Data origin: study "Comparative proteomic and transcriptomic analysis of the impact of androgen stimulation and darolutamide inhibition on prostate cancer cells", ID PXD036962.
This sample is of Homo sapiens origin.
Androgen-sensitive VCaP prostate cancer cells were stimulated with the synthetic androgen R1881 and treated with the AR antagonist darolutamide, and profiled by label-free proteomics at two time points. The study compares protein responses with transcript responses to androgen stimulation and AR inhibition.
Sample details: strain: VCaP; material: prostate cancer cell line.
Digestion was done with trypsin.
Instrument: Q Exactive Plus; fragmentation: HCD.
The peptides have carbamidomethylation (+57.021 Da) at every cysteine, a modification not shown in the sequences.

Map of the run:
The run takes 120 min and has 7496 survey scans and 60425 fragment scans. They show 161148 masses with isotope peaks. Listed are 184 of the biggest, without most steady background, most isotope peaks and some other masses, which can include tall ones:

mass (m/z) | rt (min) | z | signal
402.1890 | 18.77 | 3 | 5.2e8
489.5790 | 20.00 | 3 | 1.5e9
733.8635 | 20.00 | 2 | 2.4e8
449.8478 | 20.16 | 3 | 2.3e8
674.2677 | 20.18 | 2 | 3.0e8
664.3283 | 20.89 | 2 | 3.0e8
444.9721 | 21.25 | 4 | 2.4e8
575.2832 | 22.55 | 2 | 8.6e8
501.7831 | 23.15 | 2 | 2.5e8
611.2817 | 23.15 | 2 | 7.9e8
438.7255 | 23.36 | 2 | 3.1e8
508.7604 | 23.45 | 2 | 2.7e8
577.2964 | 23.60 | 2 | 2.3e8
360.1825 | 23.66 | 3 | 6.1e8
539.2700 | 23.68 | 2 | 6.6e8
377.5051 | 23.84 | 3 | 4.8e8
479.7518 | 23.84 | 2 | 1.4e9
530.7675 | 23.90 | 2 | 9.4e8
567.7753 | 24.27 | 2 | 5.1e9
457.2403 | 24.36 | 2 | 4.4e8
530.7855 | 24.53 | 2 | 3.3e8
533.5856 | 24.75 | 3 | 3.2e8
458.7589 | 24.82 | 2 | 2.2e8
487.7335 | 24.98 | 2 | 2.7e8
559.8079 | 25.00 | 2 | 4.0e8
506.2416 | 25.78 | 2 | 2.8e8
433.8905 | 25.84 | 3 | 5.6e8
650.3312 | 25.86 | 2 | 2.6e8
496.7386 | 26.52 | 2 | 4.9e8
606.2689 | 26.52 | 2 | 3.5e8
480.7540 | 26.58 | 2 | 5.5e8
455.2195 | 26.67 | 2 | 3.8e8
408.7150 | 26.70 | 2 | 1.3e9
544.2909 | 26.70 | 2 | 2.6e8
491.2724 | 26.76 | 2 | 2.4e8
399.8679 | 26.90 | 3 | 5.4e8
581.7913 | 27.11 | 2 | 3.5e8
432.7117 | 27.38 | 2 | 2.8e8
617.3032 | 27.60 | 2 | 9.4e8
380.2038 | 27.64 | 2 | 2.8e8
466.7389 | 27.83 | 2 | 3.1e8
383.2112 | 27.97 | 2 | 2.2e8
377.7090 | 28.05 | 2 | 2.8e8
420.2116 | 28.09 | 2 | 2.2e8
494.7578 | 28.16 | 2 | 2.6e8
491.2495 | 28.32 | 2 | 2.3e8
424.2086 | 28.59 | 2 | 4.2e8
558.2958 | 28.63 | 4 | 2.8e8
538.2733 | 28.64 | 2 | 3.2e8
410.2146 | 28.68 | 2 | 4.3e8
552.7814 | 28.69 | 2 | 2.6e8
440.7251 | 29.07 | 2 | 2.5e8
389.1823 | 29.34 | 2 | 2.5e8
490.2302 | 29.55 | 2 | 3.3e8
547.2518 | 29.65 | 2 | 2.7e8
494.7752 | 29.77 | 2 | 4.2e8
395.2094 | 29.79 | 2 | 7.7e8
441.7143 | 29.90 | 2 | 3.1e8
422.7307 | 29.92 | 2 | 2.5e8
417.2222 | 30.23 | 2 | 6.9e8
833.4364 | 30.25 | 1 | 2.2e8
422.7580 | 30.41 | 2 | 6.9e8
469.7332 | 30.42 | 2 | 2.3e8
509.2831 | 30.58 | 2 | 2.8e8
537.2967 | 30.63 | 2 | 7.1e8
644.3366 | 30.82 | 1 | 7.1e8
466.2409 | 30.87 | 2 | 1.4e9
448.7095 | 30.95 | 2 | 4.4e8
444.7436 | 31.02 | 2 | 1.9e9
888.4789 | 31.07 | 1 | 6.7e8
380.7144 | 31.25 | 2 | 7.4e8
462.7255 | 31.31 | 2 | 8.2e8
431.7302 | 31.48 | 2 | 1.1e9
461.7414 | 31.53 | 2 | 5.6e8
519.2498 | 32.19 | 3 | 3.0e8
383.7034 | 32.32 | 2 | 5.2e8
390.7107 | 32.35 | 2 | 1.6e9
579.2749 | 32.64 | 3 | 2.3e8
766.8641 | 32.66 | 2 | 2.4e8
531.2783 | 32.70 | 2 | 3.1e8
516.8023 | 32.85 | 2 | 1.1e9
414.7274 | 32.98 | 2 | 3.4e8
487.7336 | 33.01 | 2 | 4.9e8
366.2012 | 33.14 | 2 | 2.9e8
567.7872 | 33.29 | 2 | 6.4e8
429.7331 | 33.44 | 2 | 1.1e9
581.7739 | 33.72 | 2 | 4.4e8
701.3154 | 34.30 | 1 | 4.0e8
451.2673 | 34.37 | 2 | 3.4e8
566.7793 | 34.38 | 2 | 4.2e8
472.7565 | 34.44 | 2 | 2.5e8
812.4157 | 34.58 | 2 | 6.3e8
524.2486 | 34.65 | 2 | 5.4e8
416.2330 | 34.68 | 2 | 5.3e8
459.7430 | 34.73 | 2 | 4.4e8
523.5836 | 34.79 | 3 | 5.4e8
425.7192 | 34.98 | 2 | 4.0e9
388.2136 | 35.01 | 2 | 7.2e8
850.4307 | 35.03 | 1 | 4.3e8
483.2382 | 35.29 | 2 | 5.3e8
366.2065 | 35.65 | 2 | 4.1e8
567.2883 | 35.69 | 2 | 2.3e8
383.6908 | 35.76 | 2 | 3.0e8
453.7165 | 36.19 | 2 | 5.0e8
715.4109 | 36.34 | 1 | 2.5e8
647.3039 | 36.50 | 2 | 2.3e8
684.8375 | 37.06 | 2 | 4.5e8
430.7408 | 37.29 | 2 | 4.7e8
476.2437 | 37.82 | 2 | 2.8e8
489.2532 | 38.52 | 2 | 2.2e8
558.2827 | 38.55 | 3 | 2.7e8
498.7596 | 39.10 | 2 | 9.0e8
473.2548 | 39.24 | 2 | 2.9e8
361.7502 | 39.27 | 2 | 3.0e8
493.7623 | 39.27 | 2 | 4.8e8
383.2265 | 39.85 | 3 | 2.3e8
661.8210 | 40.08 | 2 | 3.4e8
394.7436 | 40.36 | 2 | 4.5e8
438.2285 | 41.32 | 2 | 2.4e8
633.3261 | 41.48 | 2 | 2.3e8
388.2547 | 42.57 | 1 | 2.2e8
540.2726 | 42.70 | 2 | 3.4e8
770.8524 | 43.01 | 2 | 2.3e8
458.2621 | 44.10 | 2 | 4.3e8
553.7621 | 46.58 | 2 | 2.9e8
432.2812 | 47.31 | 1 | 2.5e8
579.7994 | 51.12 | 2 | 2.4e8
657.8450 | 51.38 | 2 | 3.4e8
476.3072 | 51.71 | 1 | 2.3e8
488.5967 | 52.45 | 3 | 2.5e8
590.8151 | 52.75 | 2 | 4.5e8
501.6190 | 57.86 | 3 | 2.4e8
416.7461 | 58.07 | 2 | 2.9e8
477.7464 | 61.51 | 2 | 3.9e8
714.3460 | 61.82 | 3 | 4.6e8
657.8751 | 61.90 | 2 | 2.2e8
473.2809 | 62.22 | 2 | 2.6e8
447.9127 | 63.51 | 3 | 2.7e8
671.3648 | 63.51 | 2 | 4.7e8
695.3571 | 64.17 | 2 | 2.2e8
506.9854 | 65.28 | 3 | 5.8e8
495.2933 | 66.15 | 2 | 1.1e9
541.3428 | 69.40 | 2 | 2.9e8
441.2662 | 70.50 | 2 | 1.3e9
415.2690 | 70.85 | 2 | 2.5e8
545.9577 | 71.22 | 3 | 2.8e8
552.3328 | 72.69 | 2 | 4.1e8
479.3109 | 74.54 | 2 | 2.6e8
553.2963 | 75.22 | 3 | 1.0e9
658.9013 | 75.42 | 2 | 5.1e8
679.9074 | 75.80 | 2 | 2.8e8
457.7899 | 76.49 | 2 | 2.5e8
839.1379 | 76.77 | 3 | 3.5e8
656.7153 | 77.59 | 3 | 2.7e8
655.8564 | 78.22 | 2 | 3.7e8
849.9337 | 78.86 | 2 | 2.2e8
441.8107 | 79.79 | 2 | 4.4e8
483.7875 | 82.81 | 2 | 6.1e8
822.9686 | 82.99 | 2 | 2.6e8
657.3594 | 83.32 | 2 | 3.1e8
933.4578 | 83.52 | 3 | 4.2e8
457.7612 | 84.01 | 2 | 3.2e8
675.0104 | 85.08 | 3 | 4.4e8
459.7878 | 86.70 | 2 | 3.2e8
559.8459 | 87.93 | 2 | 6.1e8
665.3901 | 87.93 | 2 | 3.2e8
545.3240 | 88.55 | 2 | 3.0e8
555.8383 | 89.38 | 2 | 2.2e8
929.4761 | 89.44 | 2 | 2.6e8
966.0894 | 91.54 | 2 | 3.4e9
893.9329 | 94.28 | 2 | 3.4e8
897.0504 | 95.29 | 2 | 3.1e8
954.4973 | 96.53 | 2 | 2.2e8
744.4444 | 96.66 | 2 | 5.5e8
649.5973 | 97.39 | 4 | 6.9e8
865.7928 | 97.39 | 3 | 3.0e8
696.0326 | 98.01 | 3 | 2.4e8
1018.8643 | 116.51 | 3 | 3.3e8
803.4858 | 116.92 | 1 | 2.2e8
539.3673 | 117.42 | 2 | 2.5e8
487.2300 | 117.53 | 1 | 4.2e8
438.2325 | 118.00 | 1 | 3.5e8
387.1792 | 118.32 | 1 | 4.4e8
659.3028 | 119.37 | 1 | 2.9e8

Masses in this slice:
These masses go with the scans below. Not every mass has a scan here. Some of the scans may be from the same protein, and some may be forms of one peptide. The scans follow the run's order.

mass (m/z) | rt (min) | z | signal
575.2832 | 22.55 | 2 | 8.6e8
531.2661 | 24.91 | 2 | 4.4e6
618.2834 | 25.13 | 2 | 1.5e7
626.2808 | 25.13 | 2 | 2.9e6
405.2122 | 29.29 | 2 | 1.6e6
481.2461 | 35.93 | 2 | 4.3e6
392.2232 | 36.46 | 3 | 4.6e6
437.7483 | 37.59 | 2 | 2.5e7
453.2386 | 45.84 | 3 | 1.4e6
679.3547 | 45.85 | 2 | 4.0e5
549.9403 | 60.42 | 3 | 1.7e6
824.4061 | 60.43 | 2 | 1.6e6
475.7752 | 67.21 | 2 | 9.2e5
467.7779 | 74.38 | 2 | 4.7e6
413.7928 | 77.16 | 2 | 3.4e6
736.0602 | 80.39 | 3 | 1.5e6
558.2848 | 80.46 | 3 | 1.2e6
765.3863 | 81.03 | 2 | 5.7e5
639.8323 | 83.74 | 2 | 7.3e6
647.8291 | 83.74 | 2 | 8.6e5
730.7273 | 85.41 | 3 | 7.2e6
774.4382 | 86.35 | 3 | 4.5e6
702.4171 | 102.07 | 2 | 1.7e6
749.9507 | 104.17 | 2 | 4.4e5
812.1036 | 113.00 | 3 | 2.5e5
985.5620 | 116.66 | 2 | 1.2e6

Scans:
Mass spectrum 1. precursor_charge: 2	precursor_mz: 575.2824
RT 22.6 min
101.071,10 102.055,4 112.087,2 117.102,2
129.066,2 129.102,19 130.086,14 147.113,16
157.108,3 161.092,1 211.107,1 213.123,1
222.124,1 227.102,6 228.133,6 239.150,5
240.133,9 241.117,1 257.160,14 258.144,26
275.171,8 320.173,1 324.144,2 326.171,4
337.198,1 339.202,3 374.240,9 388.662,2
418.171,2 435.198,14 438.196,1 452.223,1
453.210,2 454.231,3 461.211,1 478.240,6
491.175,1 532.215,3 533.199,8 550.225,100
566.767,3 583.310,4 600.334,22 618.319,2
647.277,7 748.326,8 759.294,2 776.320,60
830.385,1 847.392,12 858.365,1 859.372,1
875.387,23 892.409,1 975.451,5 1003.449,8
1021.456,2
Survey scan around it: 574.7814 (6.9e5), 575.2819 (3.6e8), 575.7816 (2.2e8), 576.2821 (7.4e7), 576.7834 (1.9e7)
Rank 1: RYDDPEVQK 0.99
From: Stress-70 protein, mitochondrial (HSPA9, P38646)
Fragment annotation:
101.071,imm. Q
102.055,imm. E
112.087,imm. R-NH3
129.102,y1-H2O
130.086,y1-NH3
147.113,y1
227.102,int. PE
228.133,int. VQ
257.160,y2-H2O
258.144,y2-NH3
275.171,y2
320.173,b2
324.144,b5²⁺
326.171,int. PEV
374.240,y3
388.662,b6²⁺
418.171,b3-NH3
435.198,b3
438.196,b7²⁺
454.231,int. PEVQ
491.175,int. YDDP
532.215,b4-H2O
533.199,b4-NH3
550.225,b4
566.767,precursor-NH3²⁺
583.310,y5-NH3
600.334,y5
647.277,b5
748.326,a6
759.294,b6-NH3
776.320,b6
830.385,y7
847.392,a7
858.365,b7-NH3
875.387,b7
975.451,a8
1003.449,b8

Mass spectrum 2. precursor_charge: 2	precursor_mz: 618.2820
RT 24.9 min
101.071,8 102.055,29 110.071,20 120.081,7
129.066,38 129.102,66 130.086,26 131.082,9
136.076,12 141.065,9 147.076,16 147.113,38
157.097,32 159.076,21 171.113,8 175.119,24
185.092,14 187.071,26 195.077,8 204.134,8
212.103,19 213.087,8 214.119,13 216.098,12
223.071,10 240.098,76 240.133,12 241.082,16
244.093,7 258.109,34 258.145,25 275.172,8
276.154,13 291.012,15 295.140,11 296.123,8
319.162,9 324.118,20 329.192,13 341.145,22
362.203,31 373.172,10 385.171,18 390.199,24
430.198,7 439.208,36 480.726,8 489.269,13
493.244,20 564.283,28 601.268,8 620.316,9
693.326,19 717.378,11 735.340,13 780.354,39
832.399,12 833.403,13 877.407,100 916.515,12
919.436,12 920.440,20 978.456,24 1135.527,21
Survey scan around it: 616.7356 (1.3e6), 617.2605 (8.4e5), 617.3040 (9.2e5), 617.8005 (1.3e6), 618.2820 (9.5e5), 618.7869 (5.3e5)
Rank 1: EQTPSEAMSQK 0.99
From: Specifically androgen-regulated gene protein (SARG, Q9BW04)
Fragment annotation:
101.071,imm. Q
102.055,a1
129.102,y1-H2O
130.086,y1-NH3
147.113,y1
185.092,int. PS
216.098,int. SQ
240.098,b2-H2O
241.082,b2-NH3
258.109,b2
258.145,y2-NH3
275.172,y2
341.145,b3-H2O
362.203,y3
385.171,int. PSEA
430.198,y8-H2O²⁺
439.208,y8²⁺
480.726,y9-H2O²⁺
493.244,y4
564.283,y5
693.326,y6
780.354,y7
877.407,y8
978.456,y9
Another precursor seems to contribute: VGGTSDVEVNEK, 2+, precursor 617.30. Ions: b2 157.097, b3 214.119, y2 276.154, y3 390.199, y4 489.269, y6 717.378, y8 919.436

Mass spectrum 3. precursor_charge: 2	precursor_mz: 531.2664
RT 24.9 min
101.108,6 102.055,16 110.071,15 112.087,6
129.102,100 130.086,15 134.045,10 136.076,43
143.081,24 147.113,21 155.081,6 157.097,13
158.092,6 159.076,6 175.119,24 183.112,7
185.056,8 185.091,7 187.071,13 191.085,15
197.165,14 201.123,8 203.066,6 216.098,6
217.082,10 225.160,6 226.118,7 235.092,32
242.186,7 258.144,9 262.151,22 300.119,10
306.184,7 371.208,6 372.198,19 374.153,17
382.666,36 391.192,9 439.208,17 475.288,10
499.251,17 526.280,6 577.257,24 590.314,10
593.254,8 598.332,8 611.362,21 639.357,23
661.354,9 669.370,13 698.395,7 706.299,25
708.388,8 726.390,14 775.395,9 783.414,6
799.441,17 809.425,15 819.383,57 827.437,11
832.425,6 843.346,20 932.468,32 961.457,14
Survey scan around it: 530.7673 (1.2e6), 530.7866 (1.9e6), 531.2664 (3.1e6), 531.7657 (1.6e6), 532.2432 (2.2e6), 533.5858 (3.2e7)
Rank 1: TNRPGISTTD 0.99
From: Polyadenylate-binding protein 2 (PABPN1, Q86U42) (or a close relative)
Fragment annotation:
112.087,imm. R-NH3
134.045,y1
216.098,b2
217.082,y2-H2O
235.092,y2
372.198,b3
611.362,a6
639.357,b6
698.395,a7
726.390,b7
799.441,a8
809.425,b8-H2O
827.437,b8

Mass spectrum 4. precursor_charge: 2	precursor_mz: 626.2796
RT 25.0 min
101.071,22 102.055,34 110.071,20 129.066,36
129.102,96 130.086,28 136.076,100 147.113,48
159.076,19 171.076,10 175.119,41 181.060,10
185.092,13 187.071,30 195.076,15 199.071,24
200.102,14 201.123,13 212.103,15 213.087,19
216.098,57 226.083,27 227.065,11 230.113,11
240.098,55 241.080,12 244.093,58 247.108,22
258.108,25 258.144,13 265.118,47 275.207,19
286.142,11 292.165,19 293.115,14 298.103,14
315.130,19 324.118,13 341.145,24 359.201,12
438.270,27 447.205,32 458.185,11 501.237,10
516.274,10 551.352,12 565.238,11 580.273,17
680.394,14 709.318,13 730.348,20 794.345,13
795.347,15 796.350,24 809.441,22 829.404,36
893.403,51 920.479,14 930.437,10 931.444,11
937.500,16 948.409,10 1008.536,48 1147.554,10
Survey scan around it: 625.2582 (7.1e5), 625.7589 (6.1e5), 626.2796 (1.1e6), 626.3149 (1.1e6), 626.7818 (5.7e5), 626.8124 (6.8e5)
Compared with scan 2, this peptide measures about 16.00 Da heavier. The peaks in common include that scan's b2 and y1. Moved by the same mass, divided by the ion's charge: that scan's y5 to 580.273, y6 to 709.318, y7 to 796.350, y8 to 893.403, y8²⁺ to 447.205.
Rank 1: EQTPSEAM(ox)SQK 0.99
From: Specifically androgen-regulated gene protein (SARG, Q9BW04)
Fragment annotation:
101.071,imm. Q
102.055,a1
129.102,y1-H2O
130.086,y1-NH3
147.113,y1
230.113,a2
240.098,b2-H2O
241.080,b2-NH3
258.108,b2
258.144,y2-NH3
286.142,int. TPS
341.145,b3-H2O
447.205,y8²⁺
516.274,y5-CH4SO
580.273,y5
709.318,y6
796.350,y7
829.404,y8-CH4SO
893.403,y8
Another precursor seems to contribute: NEAQEEIYKK, 2+, precursor 626.32. Ions: b2 244.093, y2 275.207, b3 315.130, y3 438.270, y4 551.352, y5 680.394, y6 809.441, y7 937.500, y8 1008.536

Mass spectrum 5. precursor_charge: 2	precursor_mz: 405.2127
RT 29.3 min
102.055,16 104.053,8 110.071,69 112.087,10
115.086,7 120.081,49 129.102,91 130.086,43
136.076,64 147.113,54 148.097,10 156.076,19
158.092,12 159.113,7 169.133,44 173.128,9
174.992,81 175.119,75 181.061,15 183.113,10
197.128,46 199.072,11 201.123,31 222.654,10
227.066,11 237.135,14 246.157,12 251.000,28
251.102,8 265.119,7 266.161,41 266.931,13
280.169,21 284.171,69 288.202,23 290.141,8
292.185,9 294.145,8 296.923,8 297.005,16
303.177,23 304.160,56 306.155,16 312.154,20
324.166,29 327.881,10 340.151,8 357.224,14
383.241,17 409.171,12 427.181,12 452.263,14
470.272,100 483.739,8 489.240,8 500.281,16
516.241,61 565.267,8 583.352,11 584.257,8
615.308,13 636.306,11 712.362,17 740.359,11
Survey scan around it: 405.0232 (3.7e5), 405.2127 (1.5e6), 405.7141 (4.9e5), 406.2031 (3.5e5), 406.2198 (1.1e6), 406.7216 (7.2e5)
Rank 1: (pyro)-QDISVHK 0.99
From: U3 small nucleolar ribonucleoprotein protein MPP10 (MPHOSPH10, O00566)
Fragment annotation:
110.071,imm. H
129.102,y1-H2O
130.086,y1-NH3
147.113,y1
199.072,a2
227.066,b2
266.161,y2-H2O
284.171,y2
292.185,y5²⁺
306.155,int. SVH-H2O
312.154,a3
324.166,int. SVH
340.151,b3
383.241,y3
409.171,b4-H2O
427.181,b4
452.263,y4-H2O
470.272,y4
583.352,y5

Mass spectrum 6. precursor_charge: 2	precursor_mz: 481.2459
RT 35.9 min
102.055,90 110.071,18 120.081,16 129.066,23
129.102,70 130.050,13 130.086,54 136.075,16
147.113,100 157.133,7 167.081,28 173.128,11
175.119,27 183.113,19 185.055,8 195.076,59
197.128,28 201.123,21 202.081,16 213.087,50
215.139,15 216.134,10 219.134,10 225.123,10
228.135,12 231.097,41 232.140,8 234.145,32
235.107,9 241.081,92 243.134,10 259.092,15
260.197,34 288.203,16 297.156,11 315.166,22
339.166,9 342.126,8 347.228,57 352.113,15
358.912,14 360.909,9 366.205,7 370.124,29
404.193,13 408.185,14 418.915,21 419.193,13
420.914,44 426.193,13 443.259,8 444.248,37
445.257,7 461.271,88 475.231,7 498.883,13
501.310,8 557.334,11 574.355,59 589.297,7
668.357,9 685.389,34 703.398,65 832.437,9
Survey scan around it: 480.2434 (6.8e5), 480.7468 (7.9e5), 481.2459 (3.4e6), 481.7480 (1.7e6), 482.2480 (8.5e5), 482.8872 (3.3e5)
Rank 1: EEELNSLK 0.95
From: Adenylyltransferase and sulfurtransferase MOCS3 (MOCS3, O95396)
Fragment annotation:
102.055,a1
129.102,y1-H2O
130.086,y1-NH3
147.113,y1
173.128,int. SL-CO
183.113,int. SL-H2O
201.123,int. SL
202.081,int. NS
215.139,int. EL-CO
225.123,int. EL-H2O
228.135,int. LN
231.097,a2
241.081,b2-H2O
243.134,int. EL
259.092,b2
260.197,y2
297.156,int. LNS-H2O
315.166,int. LNS
347.228,y3
370.124,b3-H2O
443.259,y4-H2O
444.248,y4-NH3
461.271,y4
557.334,y5-NH3
574.355,y5
685.389,y6-H2O
703.398,y6
832.437,y7

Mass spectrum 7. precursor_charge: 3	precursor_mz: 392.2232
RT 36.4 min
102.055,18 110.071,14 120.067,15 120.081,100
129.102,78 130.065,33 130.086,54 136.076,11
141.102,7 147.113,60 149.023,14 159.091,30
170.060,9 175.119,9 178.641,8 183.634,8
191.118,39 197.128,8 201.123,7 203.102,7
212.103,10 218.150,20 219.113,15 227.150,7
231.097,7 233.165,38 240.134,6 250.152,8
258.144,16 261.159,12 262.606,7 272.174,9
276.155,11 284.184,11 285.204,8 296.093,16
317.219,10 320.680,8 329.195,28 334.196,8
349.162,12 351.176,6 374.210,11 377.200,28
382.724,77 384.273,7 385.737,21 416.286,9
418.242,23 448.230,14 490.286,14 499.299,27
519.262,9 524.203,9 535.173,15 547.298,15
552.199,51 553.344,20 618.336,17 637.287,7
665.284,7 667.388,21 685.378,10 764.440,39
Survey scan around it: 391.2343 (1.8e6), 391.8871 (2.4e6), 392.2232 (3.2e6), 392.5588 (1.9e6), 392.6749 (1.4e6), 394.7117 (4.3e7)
Rank 1: RKVDWLTEK 0.99
From: Eukaryotic initiation factor 4A-I (EIF4A1, P60842) (or a close relative)
Fragment annotation:
102.055,imm. E
129.102,y1-H2O
130.086,y1-NH3
147.113,y1
159.091,imm. W
183.634,b3-H2O²⁺
250.152,b4²⁺
258.144,y2-H2O
276.155,y2
285.204,b2
377.200,y3
384.273,b3
490.286,y4
499.299,b4
685.378,b5

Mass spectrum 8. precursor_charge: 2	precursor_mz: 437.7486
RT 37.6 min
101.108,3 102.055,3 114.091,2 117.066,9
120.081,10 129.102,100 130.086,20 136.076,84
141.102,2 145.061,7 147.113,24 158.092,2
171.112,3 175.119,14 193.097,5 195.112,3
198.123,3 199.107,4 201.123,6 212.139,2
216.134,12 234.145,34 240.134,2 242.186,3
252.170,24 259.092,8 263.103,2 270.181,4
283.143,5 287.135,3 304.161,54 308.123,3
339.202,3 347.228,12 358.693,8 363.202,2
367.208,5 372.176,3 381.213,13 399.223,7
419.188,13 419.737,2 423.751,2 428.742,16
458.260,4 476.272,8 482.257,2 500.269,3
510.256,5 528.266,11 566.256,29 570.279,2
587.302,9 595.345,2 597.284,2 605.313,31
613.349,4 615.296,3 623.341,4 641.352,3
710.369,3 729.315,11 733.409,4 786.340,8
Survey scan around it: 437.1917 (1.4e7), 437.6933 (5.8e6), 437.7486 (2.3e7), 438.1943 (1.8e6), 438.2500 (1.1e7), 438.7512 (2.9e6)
Rank 1: (fo)-LKEEISK 0.90
From: Stress-70 protein, mitochondrial (HSPA9, P38646)
Fragment annotation:
101.108,imm. K
102.055,imm. E
114.091,a1
129.102,y1-H2O
130.086,y1-NH3
147.113,y1
216.134,y2-H2O
234.145,y2
242.186,a2
252.170,b2-H2O
270.181,b2
347.228,y3
358.693,y6-NH3²⁺
367.208,y6²⁺
372.176,int. EEI
381.213,b3-H2O
399.223,b3
428.742,precursor-H2O²⁺
458.260,y4-H2O
476.272,y4
500.269,a4
510.256,b4-H2O
528.266,b4
587.302,y5-H2O
605.313,y5
623.341,b5-H2O
641.352,b5
710.369,b6-H2O
733.409,y6

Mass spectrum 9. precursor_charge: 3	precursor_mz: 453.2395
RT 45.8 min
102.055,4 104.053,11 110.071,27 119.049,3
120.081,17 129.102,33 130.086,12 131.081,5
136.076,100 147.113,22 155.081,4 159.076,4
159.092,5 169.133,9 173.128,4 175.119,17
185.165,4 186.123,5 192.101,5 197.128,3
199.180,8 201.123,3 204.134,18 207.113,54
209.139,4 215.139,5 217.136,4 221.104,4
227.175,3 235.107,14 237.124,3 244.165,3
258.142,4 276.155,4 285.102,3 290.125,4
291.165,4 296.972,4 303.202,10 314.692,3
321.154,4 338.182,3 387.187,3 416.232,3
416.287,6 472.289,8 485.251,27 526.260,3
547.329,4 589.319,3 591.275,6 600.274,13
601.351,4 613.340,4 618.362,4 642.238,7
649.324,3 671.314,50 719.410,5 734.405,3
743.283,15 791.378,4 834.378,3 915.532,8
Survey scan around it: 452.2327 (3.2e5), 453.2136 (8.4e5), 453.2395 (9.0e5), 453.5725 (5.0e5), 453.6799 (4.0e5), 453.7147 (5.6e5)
Rank 1: ASM(ox)HPVTAMLVGK 0.99
From: Leukotriene A-4 hydrolase (LTA4H, P09960)
Fragment annotation:
104.053,imm. M
110.071,imm. H
129.102,y1-H2O
130.086,y1-NH3
131.081,a2
147.113,y1
159.076,b2
186.123,y2-H2O
204.134,y2
303.202,y3
416.287,y4
547.329,y5
613.340,int. PVTAML
618.362,y6
719.410,y7
915.532,y9
Another precursor seems to contribute: AYADFYR, 2+, precursor 453.21. Ions: y1 175.119, b2 235.107, y2 338.182, y3 485.251, y4 600.274, y5 671.314, y6 834.378

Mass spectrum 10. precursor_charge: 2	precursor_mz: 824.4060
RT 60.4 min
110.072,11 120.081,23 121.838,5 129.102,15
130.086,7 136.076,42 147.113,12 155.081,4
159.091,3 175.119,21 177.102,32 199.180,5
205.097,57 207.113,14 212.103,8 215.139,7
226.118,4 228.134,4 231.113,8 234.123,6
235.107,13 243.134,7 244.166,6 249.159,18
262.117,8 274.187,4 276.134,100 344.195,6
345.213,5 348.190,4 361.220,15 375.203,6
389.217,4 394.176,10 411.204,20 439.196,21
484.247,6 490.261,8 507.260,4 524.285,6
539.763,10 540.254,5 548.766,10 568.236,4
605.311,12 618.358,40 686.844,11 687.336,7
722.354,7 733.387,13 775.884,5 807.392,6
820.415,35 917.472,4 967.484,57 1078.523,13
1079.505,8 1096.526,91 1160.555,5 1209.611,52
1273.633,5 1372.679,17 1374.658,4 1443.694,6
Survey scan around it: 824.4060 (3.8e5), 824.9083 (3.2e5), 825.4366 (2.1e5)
Rank 1: GFAYIEFSDKESVR 0.99
From: Polyadenylate-binding protein 2 (PABPN1, Q86U42) (or a close relative)
Fragment annotation:
120.081,imm. F
136.076,imm. Y
175.119,y1
177.102,a2
205.097,b2
207.113,int. AY-CO
215.139,int. IE-CO
235.107,int. AY
243.134,int. IE
274.187,y2
276.134,b3
344.195,y3-NH3
348.190,int. AYI
361.220,y3
411.204,a4
439.196,b4
484.247,y8²⁺
490.261,y4
539.763,y9-H2O²⁺
540.254,y9-NH3²⁺
548.766,y9²⁺
605.311,y10²⁺
618.358,y5
686.844,y11²⁺
722.354,y12²⁺
733.387,y6
820.415,y7
967.484,y8
1078.523,y9-H2O
1079.505,y9-NH3
1096.526,y9
1209.611,y10
1372.679,y11
1443.694,y12

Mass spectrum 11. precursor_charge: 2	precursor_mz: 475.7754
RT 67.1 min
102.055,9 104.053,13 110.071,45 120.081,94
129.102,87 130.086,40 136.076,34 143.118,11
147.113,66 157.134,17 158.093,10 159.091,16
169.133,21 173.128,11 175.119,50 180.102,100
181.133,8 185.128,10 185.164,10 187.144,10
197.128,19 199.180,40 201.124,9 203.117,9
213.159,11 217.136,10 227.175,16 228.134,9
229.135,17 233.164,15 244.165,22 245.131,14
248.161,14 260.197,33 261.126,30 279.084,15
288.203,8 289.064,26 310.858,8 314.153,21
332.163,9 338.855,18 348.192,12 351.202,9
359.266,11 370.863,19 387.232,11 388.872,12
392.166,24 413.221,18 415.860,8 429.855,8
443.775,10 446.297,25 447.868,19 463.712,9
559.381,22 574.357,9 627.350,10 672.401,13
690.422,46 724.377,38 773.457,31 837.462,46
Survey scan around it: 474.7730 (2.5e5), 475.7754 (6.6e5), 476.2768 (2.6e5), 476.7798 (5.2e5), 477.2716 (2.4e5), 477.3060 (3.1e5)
Rank 1: IM(ox)MLSVLK 0.98
From: UDP-glucose:glycoprotein glucosyltransferase 1 (UGGT1, Q9NYU2)
Fragment annotation:
104.053,imm. M
129.102,y1-H2O
130.086,y1-NH3
147.113,y1
197.128,b2-CH4SO
260.197,y2
261.126,b2
314.153,int. MLS-H2O
332.163,int. MLS
359.266,y3
392.166,b3
443.775,precursor-CH4SO²⁺
446.297,y4
559.381,y5
627.350,b6-CH4SO
690.422,y6
773.457,y7-CH4SO
837.462,y7

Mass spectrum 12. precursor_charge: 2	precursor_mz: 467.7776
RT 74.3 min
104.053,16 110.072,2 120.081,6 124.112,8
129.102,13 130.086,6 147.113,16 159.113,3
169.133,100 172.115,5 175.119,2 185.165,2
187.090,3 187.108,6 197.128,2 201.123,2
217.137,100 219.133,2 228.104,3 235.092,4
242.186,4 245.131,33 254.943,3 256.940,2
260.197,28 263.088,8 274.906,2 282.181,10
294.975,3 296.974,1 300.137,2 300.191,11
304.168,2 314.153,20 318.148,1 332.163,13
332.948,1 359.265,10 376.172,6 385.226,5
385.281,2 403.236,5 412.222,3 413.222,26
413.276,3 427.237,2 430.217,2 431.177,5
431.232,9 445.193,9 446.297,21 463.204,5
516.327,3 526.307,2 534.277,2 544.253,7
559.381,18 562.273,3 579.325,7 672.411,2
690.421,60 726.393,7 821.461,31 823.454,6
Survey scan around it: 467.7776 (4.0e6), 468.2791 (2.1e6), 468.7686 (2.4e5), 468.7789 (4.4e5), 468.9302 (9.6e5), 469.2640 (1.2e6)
Against scan 11, the neutral mass is about 16.00 Da lighter. The peaks in common include that scan's y1, y2, y3, y4, y5 and y6. Shifted by that mass: that scan's b2 to 245.131, b3 to 376.172, y7 to 821.461.
Rank 1: IMMLSVLK 0.99
From: UDP-glucose:glycoprotein glucosyltransferase 1 (UGGT1, Q9NYU2)
Fragment annotation:
104.053,imm. M
129.102,y1-H2O
130.086,y1-NH3
147.113,y1
159.113,int. SV-CO
187.108,int. SV
201.123,int. LS
217.137,a2
235.092,int. MM-CO
242.186,y2-H2O
245.131,b2
260.197,y2
263.088,int. MM
282.181,int. LSV-H2O
300.191,int. LSV
314.153,int. MLS-H2O
332.163,int. MLS
359.265,y3
376.172,b3
413.276,int. LSVL
431.232,int. MLSV
446.297,y4
463.204,int. MMLS
559.381,y5
672.411,y6-H2O
690.421,y6
821.461,y7

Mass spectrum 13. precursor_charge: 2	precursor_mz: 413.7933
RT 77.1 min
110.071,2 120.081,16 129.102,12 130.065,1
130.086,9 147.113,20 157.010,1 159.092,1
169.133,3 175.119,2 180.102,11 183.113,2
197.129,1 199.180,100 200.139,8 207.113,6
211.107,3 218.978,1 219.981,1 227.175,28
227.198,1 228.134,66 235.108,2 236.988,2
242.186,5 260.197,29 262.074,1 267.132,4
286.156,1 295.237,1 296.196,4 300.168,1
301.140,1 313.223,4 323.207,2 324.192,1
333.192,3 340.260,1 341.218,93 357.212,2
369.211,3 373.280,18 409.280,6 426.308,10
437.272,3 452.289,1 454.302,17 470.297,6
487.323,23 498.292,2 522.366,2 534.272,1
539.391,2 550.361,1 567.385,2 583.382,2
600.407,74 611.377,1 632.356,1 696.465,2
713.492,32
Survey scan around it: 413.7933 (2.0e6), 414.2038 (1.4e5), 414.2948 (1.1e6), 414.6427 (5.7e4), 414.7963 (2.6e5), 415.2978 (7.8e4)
Rank 1: LLINLLK 0.45; LLLNILK 0.25; ILINLIK 0.25; LILNILK 0.05
These differ only by I and L, which have the same mass.
From: Proteasome activator complex subunit 4 (PSME4, Q14997) (or a close relative)
Fragment annotation (first sequence):
129.102,y1-H2O
130.086,y1-NH3
147.113,y1
199.180,a2
200.139,int. IN-CO
227.175,b2
228.134,int. IN
242.186,y2-H2O
260.197,y2
340.260,b3
341.218,int. LIN
373.280,y3
426.308,a4
437.272,b4-NH3
454.302,b4
470.297,y4-NH3
487.323,y4
539.391,a5
550.361,b5-NH3
567.385,b5
583.382,y5-NH3
600.407,y5
696.465,y6-NH3
713.492,y6

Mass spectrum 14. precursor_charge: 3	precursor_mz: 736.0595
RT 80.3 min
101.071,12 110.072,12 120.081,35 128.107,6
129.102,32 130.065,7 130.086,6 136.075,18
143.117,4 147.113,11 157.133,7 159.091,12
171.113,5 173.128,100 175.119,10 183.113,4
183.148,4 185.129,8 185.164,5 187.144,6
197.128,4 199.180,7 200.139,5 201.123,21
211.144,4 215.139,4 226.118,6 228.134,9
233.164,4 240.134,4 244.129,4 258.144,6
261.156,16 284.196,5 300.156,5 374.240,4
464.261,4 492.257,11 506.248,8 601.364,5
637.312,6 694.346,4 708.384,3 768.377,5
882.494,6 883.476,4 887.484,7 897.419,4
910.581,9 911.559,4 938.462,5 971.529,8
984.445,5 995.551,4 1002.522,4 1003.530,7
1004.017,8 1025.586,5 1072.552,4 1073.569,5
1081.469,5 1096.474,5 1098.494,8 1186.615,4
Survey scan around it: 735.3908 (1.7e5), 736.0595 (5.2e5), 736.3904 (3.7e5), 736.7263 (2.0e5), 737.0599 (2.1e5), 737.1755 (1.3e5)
Rank 1: TVGEIM(ox)WGYKDPLVNLINK 0.90
From: Scavenger receptor class B member 1 (SCARB1, Q8WTV0)
Fragment annotation:
129.102,y1-H2O
130.086,y1-NH3
136.075,imm. Y
147.113,y1
159.091,imm. W
173.128,a2
183.113,b2-H2O
183.148,int. PL-CO
200.139,int. NL-CO
201.123,b2
211.144,int. PL
228.134,int. NL
240.134,b3-H2O
244.129,y2-NH3
258.144,b3
261.156,y2
300.156,int. GEI
374.240,y3
601.364,y5
910.581,y8
971.529,y17-CH4SO²⁺
1003.530,y17²⁺
1025.586,y9

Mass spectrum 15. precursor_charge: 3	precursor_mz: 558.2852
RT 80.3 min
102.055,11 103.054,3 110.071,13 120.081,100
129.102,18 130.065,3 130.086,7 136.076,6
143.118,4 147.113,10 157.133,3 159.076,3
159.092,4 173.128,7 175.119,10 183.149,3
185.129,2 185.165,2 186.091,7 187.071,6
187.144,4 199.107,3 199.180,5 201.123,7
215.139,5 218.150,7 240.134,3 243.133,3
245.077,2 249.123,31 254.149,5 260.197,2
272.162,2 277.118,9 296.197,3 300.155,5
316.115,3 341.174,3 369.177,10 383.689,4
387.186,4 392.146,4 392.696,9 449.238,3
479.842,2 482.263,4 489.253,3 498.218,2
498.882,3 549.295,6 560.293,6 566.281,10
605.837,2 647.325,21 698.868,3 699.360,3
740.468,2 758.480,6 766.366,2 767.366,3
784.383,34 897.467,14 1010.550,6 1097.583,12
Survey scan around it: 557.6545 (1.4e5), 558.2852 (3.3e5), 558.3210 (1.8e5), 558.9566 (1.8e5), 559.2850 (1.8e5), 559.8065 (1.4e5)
Rank 1: FEDALSLIHSAWQR 0.99
From: Pleckstrin homology domain-containing family M member 2 (PLEKHM2, Q8IWE5)
Fragment annotation:
102.055,imm. E
110.071,imm. H
120.081,imm. F
157.133,int. AL-CO
159.076,int. SA
159.092,imm. W
173.128,int. LS-CO
175.119,y1
185.129,int. AL
187.071,int. DA
201.123,int. LS
245.077,int. ED
249.123,a2
254.149,int. ALS-H2O
272.162,int. ALS
277.118,b2
300.155,int. DAL
316.115,int. EDA
383.689,y6-H2O²⁺
387.186,int. DALS
392.146,b3
392.696,y6²⁺
449.238,y7²⁺
489.253,y3
549.295,y9²⁺
560.293,y4
605.837,y10²⁺
647.325,y5
698.868,y12²⁺
766.366,y6-H2O
784.383,y6
897.467,y7
1010.550,y8
1097.583,y9

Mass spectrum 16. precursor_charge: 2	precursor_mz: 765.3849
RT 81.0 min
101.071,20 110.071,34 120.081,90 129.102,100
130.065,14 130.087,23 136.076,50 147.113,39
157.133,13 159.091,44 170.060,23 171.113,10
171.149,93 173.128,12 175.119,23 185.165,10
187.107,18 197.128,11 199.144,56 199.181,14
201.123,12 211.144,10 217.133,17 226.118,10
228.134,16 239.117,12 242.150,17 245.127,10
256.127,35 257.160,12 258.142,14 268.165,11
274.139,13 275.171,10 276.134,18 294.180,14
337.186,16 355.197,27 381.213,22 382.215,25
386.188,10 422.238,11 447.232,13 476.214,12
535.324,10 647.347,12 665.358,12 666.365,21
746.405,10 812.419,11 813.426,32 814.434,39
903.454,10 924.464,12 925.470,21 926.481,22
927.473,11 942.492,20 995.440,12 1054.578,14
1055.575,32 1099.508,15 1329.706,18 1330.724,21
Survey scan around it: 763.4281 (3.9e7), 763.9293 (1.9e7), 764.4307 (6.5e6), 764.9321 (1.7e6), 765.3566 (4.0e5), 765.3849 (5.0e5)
Rank 1: (fo)-GFKDQIYDIFQK 0.75
From: Eukaryotic initiation factor 4A-I (EIF4A1, P60842), if the peptide is right
Fragment annotation:
101.071,imm. Q
120.081,imm. F
129.102,y1-H2O
130.087,y1-NH3
136.076,imm. Y
147.113,y1
257.160,y2-H2O
258.142,y2-NH3
275.171,y2
422.238,y3
476.214,b4
535.324,y4
995.440,b8

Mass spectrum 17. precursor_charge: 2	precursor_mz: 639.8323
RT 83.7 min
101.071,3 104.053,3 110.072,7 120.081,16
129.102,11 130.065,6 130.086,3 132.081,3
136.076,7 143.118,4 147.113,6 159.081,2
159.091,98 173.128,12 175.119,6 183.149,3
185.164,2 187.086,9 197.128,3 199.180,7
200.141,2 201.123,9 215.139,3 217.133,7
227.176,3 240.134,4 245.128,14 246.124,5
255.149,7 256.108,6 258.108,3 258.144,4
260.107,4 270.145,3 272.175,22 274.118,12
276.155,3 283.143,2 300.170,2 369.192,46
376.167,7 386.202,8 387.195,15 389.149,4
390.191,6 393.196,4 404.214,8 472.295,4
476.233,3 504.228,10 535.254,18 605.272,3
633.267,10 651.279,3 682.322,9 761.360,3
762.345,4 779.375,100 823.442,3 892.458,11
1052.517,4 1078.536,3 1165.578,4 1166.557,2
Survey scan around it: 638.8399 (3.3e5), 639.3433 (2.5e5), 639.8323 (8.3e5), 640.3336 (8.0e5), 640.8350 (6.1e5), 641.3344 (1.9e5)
Rank 1: ISWIPFMQEK 0.99
From: Protein O-GlcNAcase (OGA, O60502)
Fragment annotation:
101.071,imm. Q
104.053,imm. M
120.081,imm. F
129.102,y1-H2O
130.086,y1-NH3
147.113,y1
159.091,imm. W
173.128,a2
201.123,b2
217.133,int. PF-CO
245.128,int. PF
246.124,int. SW-CO
256.108,int. SW-H2O
258.108,int. QE
258.144,y2-H2O
260.107,int. MQ
272.175,int. WI-CO
274.118,int. SW
276.155,y2
300.170,int. WI
369.192,b3-H2O
376.167,int. PFM
386.202,y3-H2O
389.149,int. MQE
390.191,y6²⁺
404.214,y3
504.228,int. PFMQ
535.254,y4
633.267,int. PFMQE
682.322,y5
761.360,y6-H2O
762.345,y6-NH3
779.375,y6
892.458,y7
1078.536,y8
1165.578,y9

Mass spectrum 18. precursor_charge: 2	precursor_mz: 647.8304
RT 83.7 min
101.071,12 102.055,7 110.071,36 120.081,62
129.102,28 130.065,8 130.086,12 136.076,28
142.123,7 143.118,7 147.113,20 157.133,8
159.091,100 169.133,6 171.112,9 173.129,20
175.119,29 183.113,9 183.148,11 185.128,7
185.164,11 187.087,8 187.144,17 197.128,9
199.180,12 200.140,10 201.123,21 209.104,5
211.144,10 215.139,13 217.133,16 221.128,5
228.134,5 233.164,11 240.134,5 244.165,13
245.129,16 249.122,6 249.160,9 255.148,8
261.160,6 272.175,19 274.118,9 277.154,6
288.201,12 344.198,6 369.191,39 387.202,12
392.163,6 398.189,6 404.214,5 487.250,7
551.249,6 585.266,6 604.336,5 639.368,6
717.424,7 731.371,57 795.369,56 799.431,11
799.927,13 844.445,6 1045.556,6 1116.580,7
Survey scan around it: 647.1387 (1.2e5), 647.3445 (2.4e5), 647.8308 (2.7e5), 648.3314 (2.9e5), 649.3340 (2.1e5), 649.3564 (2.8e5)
Against scan 17, this peptide measures about 16.00 Da heavier. Shared peaks include that scan's b2, y1 and y3. Shifted by that mass, divided by the ion's charge: scan 17's y4 to 551.249, y6 to 795.369, y6²⁺ to 398.189.
Rank 1: ISWIPFM(ox)QEK 0.99
From: Protein O-GlcNAcase (OGA, O60502)
Fragment annotation:
101.071,imm. Q
102.055,imm. E
120.081,imm. F
129.102,y1-H2O
130.086,y1-NH3
147.113,y1
159.091,imm. W
173.129,a2
183.113,b2-H2O
201.123,b2
369.191,b3-H2O
387.202,b3
392.163,int. PFM(ox)
398.189,y6²⁺
404.214,y3
487.250,y4-CH4SO
551.249,y4
731.371,y6-CH4SO
795.369,y6

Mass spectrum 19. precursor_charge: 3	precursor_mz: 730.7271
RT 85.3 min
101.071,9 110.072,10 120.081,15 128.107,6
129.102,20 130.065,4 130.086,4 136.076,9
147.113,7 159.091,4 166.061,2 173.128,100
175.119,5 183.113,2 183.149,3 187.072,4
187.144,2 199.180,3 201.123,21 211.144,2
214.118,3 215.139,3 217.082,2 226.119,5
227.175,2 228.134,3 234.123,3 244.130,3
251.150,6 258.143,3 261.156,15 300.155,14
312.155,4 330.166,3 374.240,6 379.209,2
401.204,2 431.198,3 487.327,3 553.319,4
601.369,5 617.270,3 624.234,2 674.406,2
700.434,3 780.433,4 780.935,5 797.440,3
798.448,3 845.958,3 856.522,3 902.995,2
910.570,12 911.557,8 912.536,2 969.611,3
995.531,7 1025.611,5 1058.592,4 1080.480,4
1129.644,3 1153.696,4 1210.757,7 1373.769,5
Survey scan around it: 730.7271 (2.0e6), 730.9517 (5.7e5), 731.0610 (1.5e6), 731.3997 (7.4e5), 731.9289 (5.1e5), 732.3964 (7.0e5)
Relative to scan 14, the neutral mass is about 16.00 Da lighter. Recurring here: that scan's b2, b3, y1, y2, y3, y5 and y8. Moved by the same mass, divided by the ion's charge: that scan's y17²⁺ to 995.531.
Rank 1: TVGEIMWGYKDPLVNLINK 0.99
From: Scavenger receptor class B member 1 (SCARB1, Q8WTV0)
Fragment annotation:
129.102,y1-H2O
130.086,y1-NH3
136.076,imm. Y
147.113,y1
159.091,imm. W
173.128,a2
183.113,b2-H2O
183.149,int. PL-CO
187.072,int. GE
199.180,int. LI-CO
201.123,b2
211.144,int. PL
214.118,int. VN
227.175,int. LI
228.134,int. NL
244.130,y2-NH3
258.143,b3
261.156,y2
300.155,int. GEI
374.240,y3
431.198,int. GEIM
487.327,y4
601.369,y5
700.434,y6
780.433,y13²⁺
780.935,y13²⁺+i
845.958,y14²⁺
910.570,y8
995.531,y17²⁺
1025.611,y9
1153.696,y10
1373.769,y12

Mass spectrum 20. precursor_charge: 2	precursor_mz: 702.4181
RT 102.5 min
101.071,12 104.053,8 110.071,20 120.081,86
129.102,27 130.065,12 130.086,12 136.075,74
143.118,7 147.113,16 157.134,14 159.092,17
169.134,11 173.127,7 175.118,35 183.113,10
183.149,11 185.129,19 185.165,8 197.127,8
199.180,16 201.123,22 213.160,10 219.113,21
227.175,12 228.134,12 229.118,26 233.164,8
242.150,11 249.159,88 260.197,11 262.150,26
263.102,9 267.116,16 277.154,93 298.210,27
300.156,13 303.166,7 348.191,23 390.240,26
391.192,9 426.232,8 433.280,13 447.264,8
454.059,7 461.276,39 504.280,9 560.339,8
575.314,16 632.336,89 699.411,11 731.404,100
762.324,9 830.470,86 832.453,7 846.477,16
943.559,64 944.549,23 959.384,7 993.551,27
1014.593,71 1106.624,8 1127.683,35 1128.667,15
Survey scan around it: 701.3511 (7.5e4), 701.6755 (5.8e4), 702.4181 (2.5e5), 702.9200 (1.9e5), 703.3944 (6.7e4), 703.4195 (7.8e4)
Rank 1: YLIALVVGALESR 0.99
From: Leukotriene A-4 hydrolase (LTA4H, P09960)
Fragment annotation:
136.075,imm. Y
157.134,int. IA-CO
175.118,y1
185.129,int. IA
185.165,int. LV-CO
199.180,int. LI-CO
213.160,int. LV
227.175,int. LI
228.134,int. VGA
242.150,int. GAL
249.159,a2
262.150,y2
277.154,b2
298.210,int. LIA
390.240,b3
391.192,y3
433.280,a4
461.276,b4
504.280,y4
575.314,y5
632.336,y6
731.404,y7
830.470,y8
943.559,y9
1014.593,y10
1127.683,y11

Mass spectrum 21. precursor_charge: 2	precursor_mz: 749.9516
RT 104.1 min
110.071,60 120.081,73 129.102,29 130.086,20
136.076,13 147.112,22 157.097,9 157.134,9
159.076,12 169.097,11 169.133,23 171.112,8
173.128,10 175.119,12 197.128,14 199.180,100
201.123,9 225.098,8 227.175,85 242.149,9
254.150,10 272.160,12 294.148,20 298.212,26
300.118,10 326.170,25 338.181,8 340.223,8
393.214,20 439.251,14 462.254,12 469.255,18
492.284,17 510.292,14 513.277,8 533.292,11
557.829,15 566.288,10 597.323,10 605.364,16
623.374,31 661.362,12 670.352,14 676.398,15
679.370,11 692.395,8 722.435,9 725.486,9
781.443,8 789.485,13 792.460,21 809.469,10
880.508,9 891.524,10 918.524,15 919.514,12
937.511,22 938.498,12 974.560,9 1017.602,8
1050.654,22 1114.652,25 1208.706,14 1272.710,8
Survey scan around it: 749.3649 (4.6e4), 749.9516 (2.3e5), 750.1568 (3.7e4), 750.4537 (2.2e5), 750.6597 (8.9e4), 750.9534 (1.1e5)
Rank 1: ILASPVELALVVM(ox)K 0.99
From: UDP-glucose:glycoprotein glucosyltransferase 1 (UGGT1, Q9NYU2)
Fragment annotation:
129.102,y1-H2O
130.086,y1-NH3
147.112,y1
199.180,a2
227.175,b2
254.150,int. LAS-H2O
272.160,int. LAS
294.148,y2
298.212,b3
326.170,int. PVE
393.214,y3
439.251,int. PVEL
492.284,y4
510.292,int. PVELA
557.829,y10²⁺
605.364,y5
623.374,int. PVELAL
676.398,y6
692.395,b7-H2O
725.486,y7-CH4SO
789.485,y7
918.524,y8
1017.602,y9
1050.654,y10-CH4SO
1114.652,y10
1272.710,y12

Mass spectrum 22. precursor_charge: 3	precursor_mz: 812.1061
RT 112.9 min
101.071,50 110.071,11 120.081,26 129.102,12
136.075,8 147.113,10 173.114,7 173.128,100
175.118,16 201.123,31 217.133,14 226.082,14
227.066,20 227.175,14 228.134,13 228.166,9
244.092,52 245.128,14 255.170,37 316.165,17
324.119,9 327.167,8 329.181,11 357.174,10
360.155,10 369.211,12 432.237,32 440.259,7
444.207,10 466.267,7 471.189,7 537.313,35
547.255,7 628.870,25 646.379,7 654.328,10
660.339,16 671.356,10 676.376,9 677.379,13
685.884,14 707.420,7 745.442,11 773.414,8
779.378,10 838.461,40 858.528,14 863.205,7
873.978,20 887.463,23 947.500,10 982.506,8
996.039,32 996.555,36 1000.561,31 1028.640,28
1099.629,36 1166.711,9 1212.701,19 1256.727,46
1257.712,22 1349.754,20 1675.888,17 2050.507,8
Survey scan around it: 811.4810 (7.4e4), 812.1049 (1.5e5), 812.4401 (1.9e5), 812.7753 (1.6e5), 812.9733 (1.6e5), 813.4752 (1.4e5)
Rank 1: SLQDPFAPTQHLVLNLLDAWR 0.99
From: PAX-interacting protein 1 (PAXIP1, Q6ZW49)
Fragment annotation:
101.071,imm. Q
110.071,imm. H
120.081,imm. F
173.128,a2
175.118,y1
201.123,b2
217.133,int. PF-CO
227.175,int. LL
228.134,int. LN
244.092,int. QD
245.128,int. PF
316.165,int. PFA
327.167,int. PTQ
329.181,b3
357.174,int. LQD
360.155,int. DPF
432.237,y3
444.207,b4
547.255,y4
660.339,y5
676.376,int. PTQHLV
773.414,y6
838.461,y14²⁺
873.978,y15²⁺
887.463,y7
947.500,y16²⁺
996.039,y17²⁺
1000.561,y8
1099.629,y9
1212.701,y10
1349.754,y11
1675.888,y14

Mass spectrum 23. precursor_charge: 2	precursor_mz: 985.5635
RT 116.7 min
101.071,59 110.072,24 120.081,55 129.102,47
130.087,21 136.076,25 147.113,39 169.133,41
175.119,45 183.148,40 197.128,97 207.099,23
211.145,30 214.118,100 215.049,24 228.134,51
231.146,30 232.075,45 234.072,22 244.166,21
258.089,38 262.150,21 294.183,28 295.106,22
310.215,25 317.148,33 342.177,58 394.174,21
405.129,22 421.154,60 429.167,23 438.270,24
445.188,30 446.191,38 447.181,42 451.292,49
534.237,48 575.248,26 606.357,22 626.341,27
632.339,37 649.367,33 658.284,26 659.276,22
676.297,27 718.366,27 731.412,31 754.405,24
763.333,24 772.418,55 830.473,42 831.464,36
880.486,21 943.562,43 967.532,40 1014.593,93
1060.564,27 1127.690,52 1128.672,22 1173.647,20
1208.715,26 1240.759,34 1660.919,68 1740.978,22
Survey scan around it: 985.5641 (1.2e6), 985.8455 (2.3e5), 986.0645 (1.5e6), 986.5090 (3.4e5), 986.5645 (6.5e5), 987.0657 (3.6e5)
Compared with scan 20, this peptide measures about 566.29 Da heavier. Shared peaks include that scan's y1, y2, y6, y7, y8, y9, y10 and y11.
Rank 1: VPIPCYLIALVVGALESR 0.99
From: Leukotriene A-4 hydrolase (LTA4H, P09960)
Fragment annotation:
136.076,imm. Y
169.133,a2
175.119,y1
197.128,b2
228.134,int. VGA
262.150,y2
310.215,b3
421.154,int. PCY
534.237,int. IPCY
632.339,y6
718.366,int. PCYLIA
731.412,y7
830.473,y8
943.562,y9
1014.593,y10
1127.690,y11
1240.759,y12
1660.919,y15

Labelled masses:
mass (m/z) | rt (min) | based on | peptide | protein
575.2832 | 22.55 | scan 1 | RYDDPEVQK | HSPA9
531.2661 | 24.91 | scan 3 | TNRPGISTTD | PABPN1 (or a close relative)
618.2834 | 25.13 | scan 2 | EQTPSEAMSQK | SARG
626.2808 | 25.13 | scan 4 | EQTPSEAM(ox)SQK | SARG
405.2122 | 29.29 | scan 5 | (pyro)-QDISVHK | MPHOSPH10
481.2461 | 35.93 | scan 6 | EEELNSLK | MOCS3
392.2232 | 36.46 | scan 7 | RKVDWLTEK | EIF4A1 (or a close relative)
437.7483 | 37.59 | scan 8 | (fo)-LKEEISK | HSPA9
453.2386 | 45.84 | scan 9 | ASM(ox)HPVTAMLVGK | LTA4H
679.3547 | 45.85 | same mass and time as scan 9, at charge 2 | ASM(ox)HPVTAMLVGK | LTA4H
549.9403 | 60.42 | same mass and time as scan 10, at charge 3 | GFAYIEFSDKESVR | PABPN1 (or a close relative)
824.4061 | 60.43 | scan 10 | GFAYIEFSDKESVR | PABPN1 (or a close relative)
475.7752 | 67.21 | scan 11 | IM(ox)MLSVLK | UGGT1
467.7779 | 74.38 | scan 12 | IMMLSVLK | UGGT1
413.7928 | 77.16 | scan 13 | LLINLLK (I or L uncertain) | PSME4 (or a close relative)
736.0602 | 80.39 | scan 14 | TVGEIM(ox)WGYKDPLVNLINK | SCARB1
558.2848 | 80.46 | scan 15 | FEDALSLIHSAWQR | PLEKHM2
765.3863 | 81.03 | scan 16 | (fo)-GFKDQIYDIFQK (uncertain) | EIF4A1, if the peptide is right
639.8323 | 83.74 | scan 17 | ISWIPFMQEK | OGA
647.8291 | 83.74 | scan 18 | ISWIPFM(ox)QEK | OGA
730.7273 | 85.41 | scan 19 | TVGEIMWGYKDPLVNLINK | SCARB1
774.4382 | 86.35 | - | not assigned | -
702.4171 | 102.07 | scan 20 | YLIALVVGALESR | LTA4H
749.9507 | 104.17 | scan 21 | ILASPVELALVVM(ox)K | UGGT1
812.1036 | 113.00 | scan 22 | SLQDPFAPTQHLVLNLLDAWR | PAXIP1
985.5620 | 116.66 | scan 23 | VPIPCYLIALVVGALESR | LTA4H

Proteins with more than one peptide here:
- Scans 1 and 8: 2 peptides of Stress-70 protein, mitochondrial (HSPA9, P38646). These scans cover residues 127-135 and 611-617 of its 679 residues.
- Scans 3 and 10: 2 peptides of Polyadenylate-binding protein 2 (PABPN1, Q86U42). These scans cover residues 214-227 and 249-258 of its 306 residues. Each could also come from a close relative.
- Scans 9, 20 and 23: 3 peptides of Leukotriene A-4 hydrolase (LTA4H, P09960). These scans cover residues 196-213 and 594-606 of its 611 residues.
- Scans 11, 12 and 21: 2 peptides of UDP-glucose:glycoprotein glucosyltransferase 1 (UGGT1, Q9NYU2). These scans cover residues 334-347 and 1273-1280 of its 1555 residues.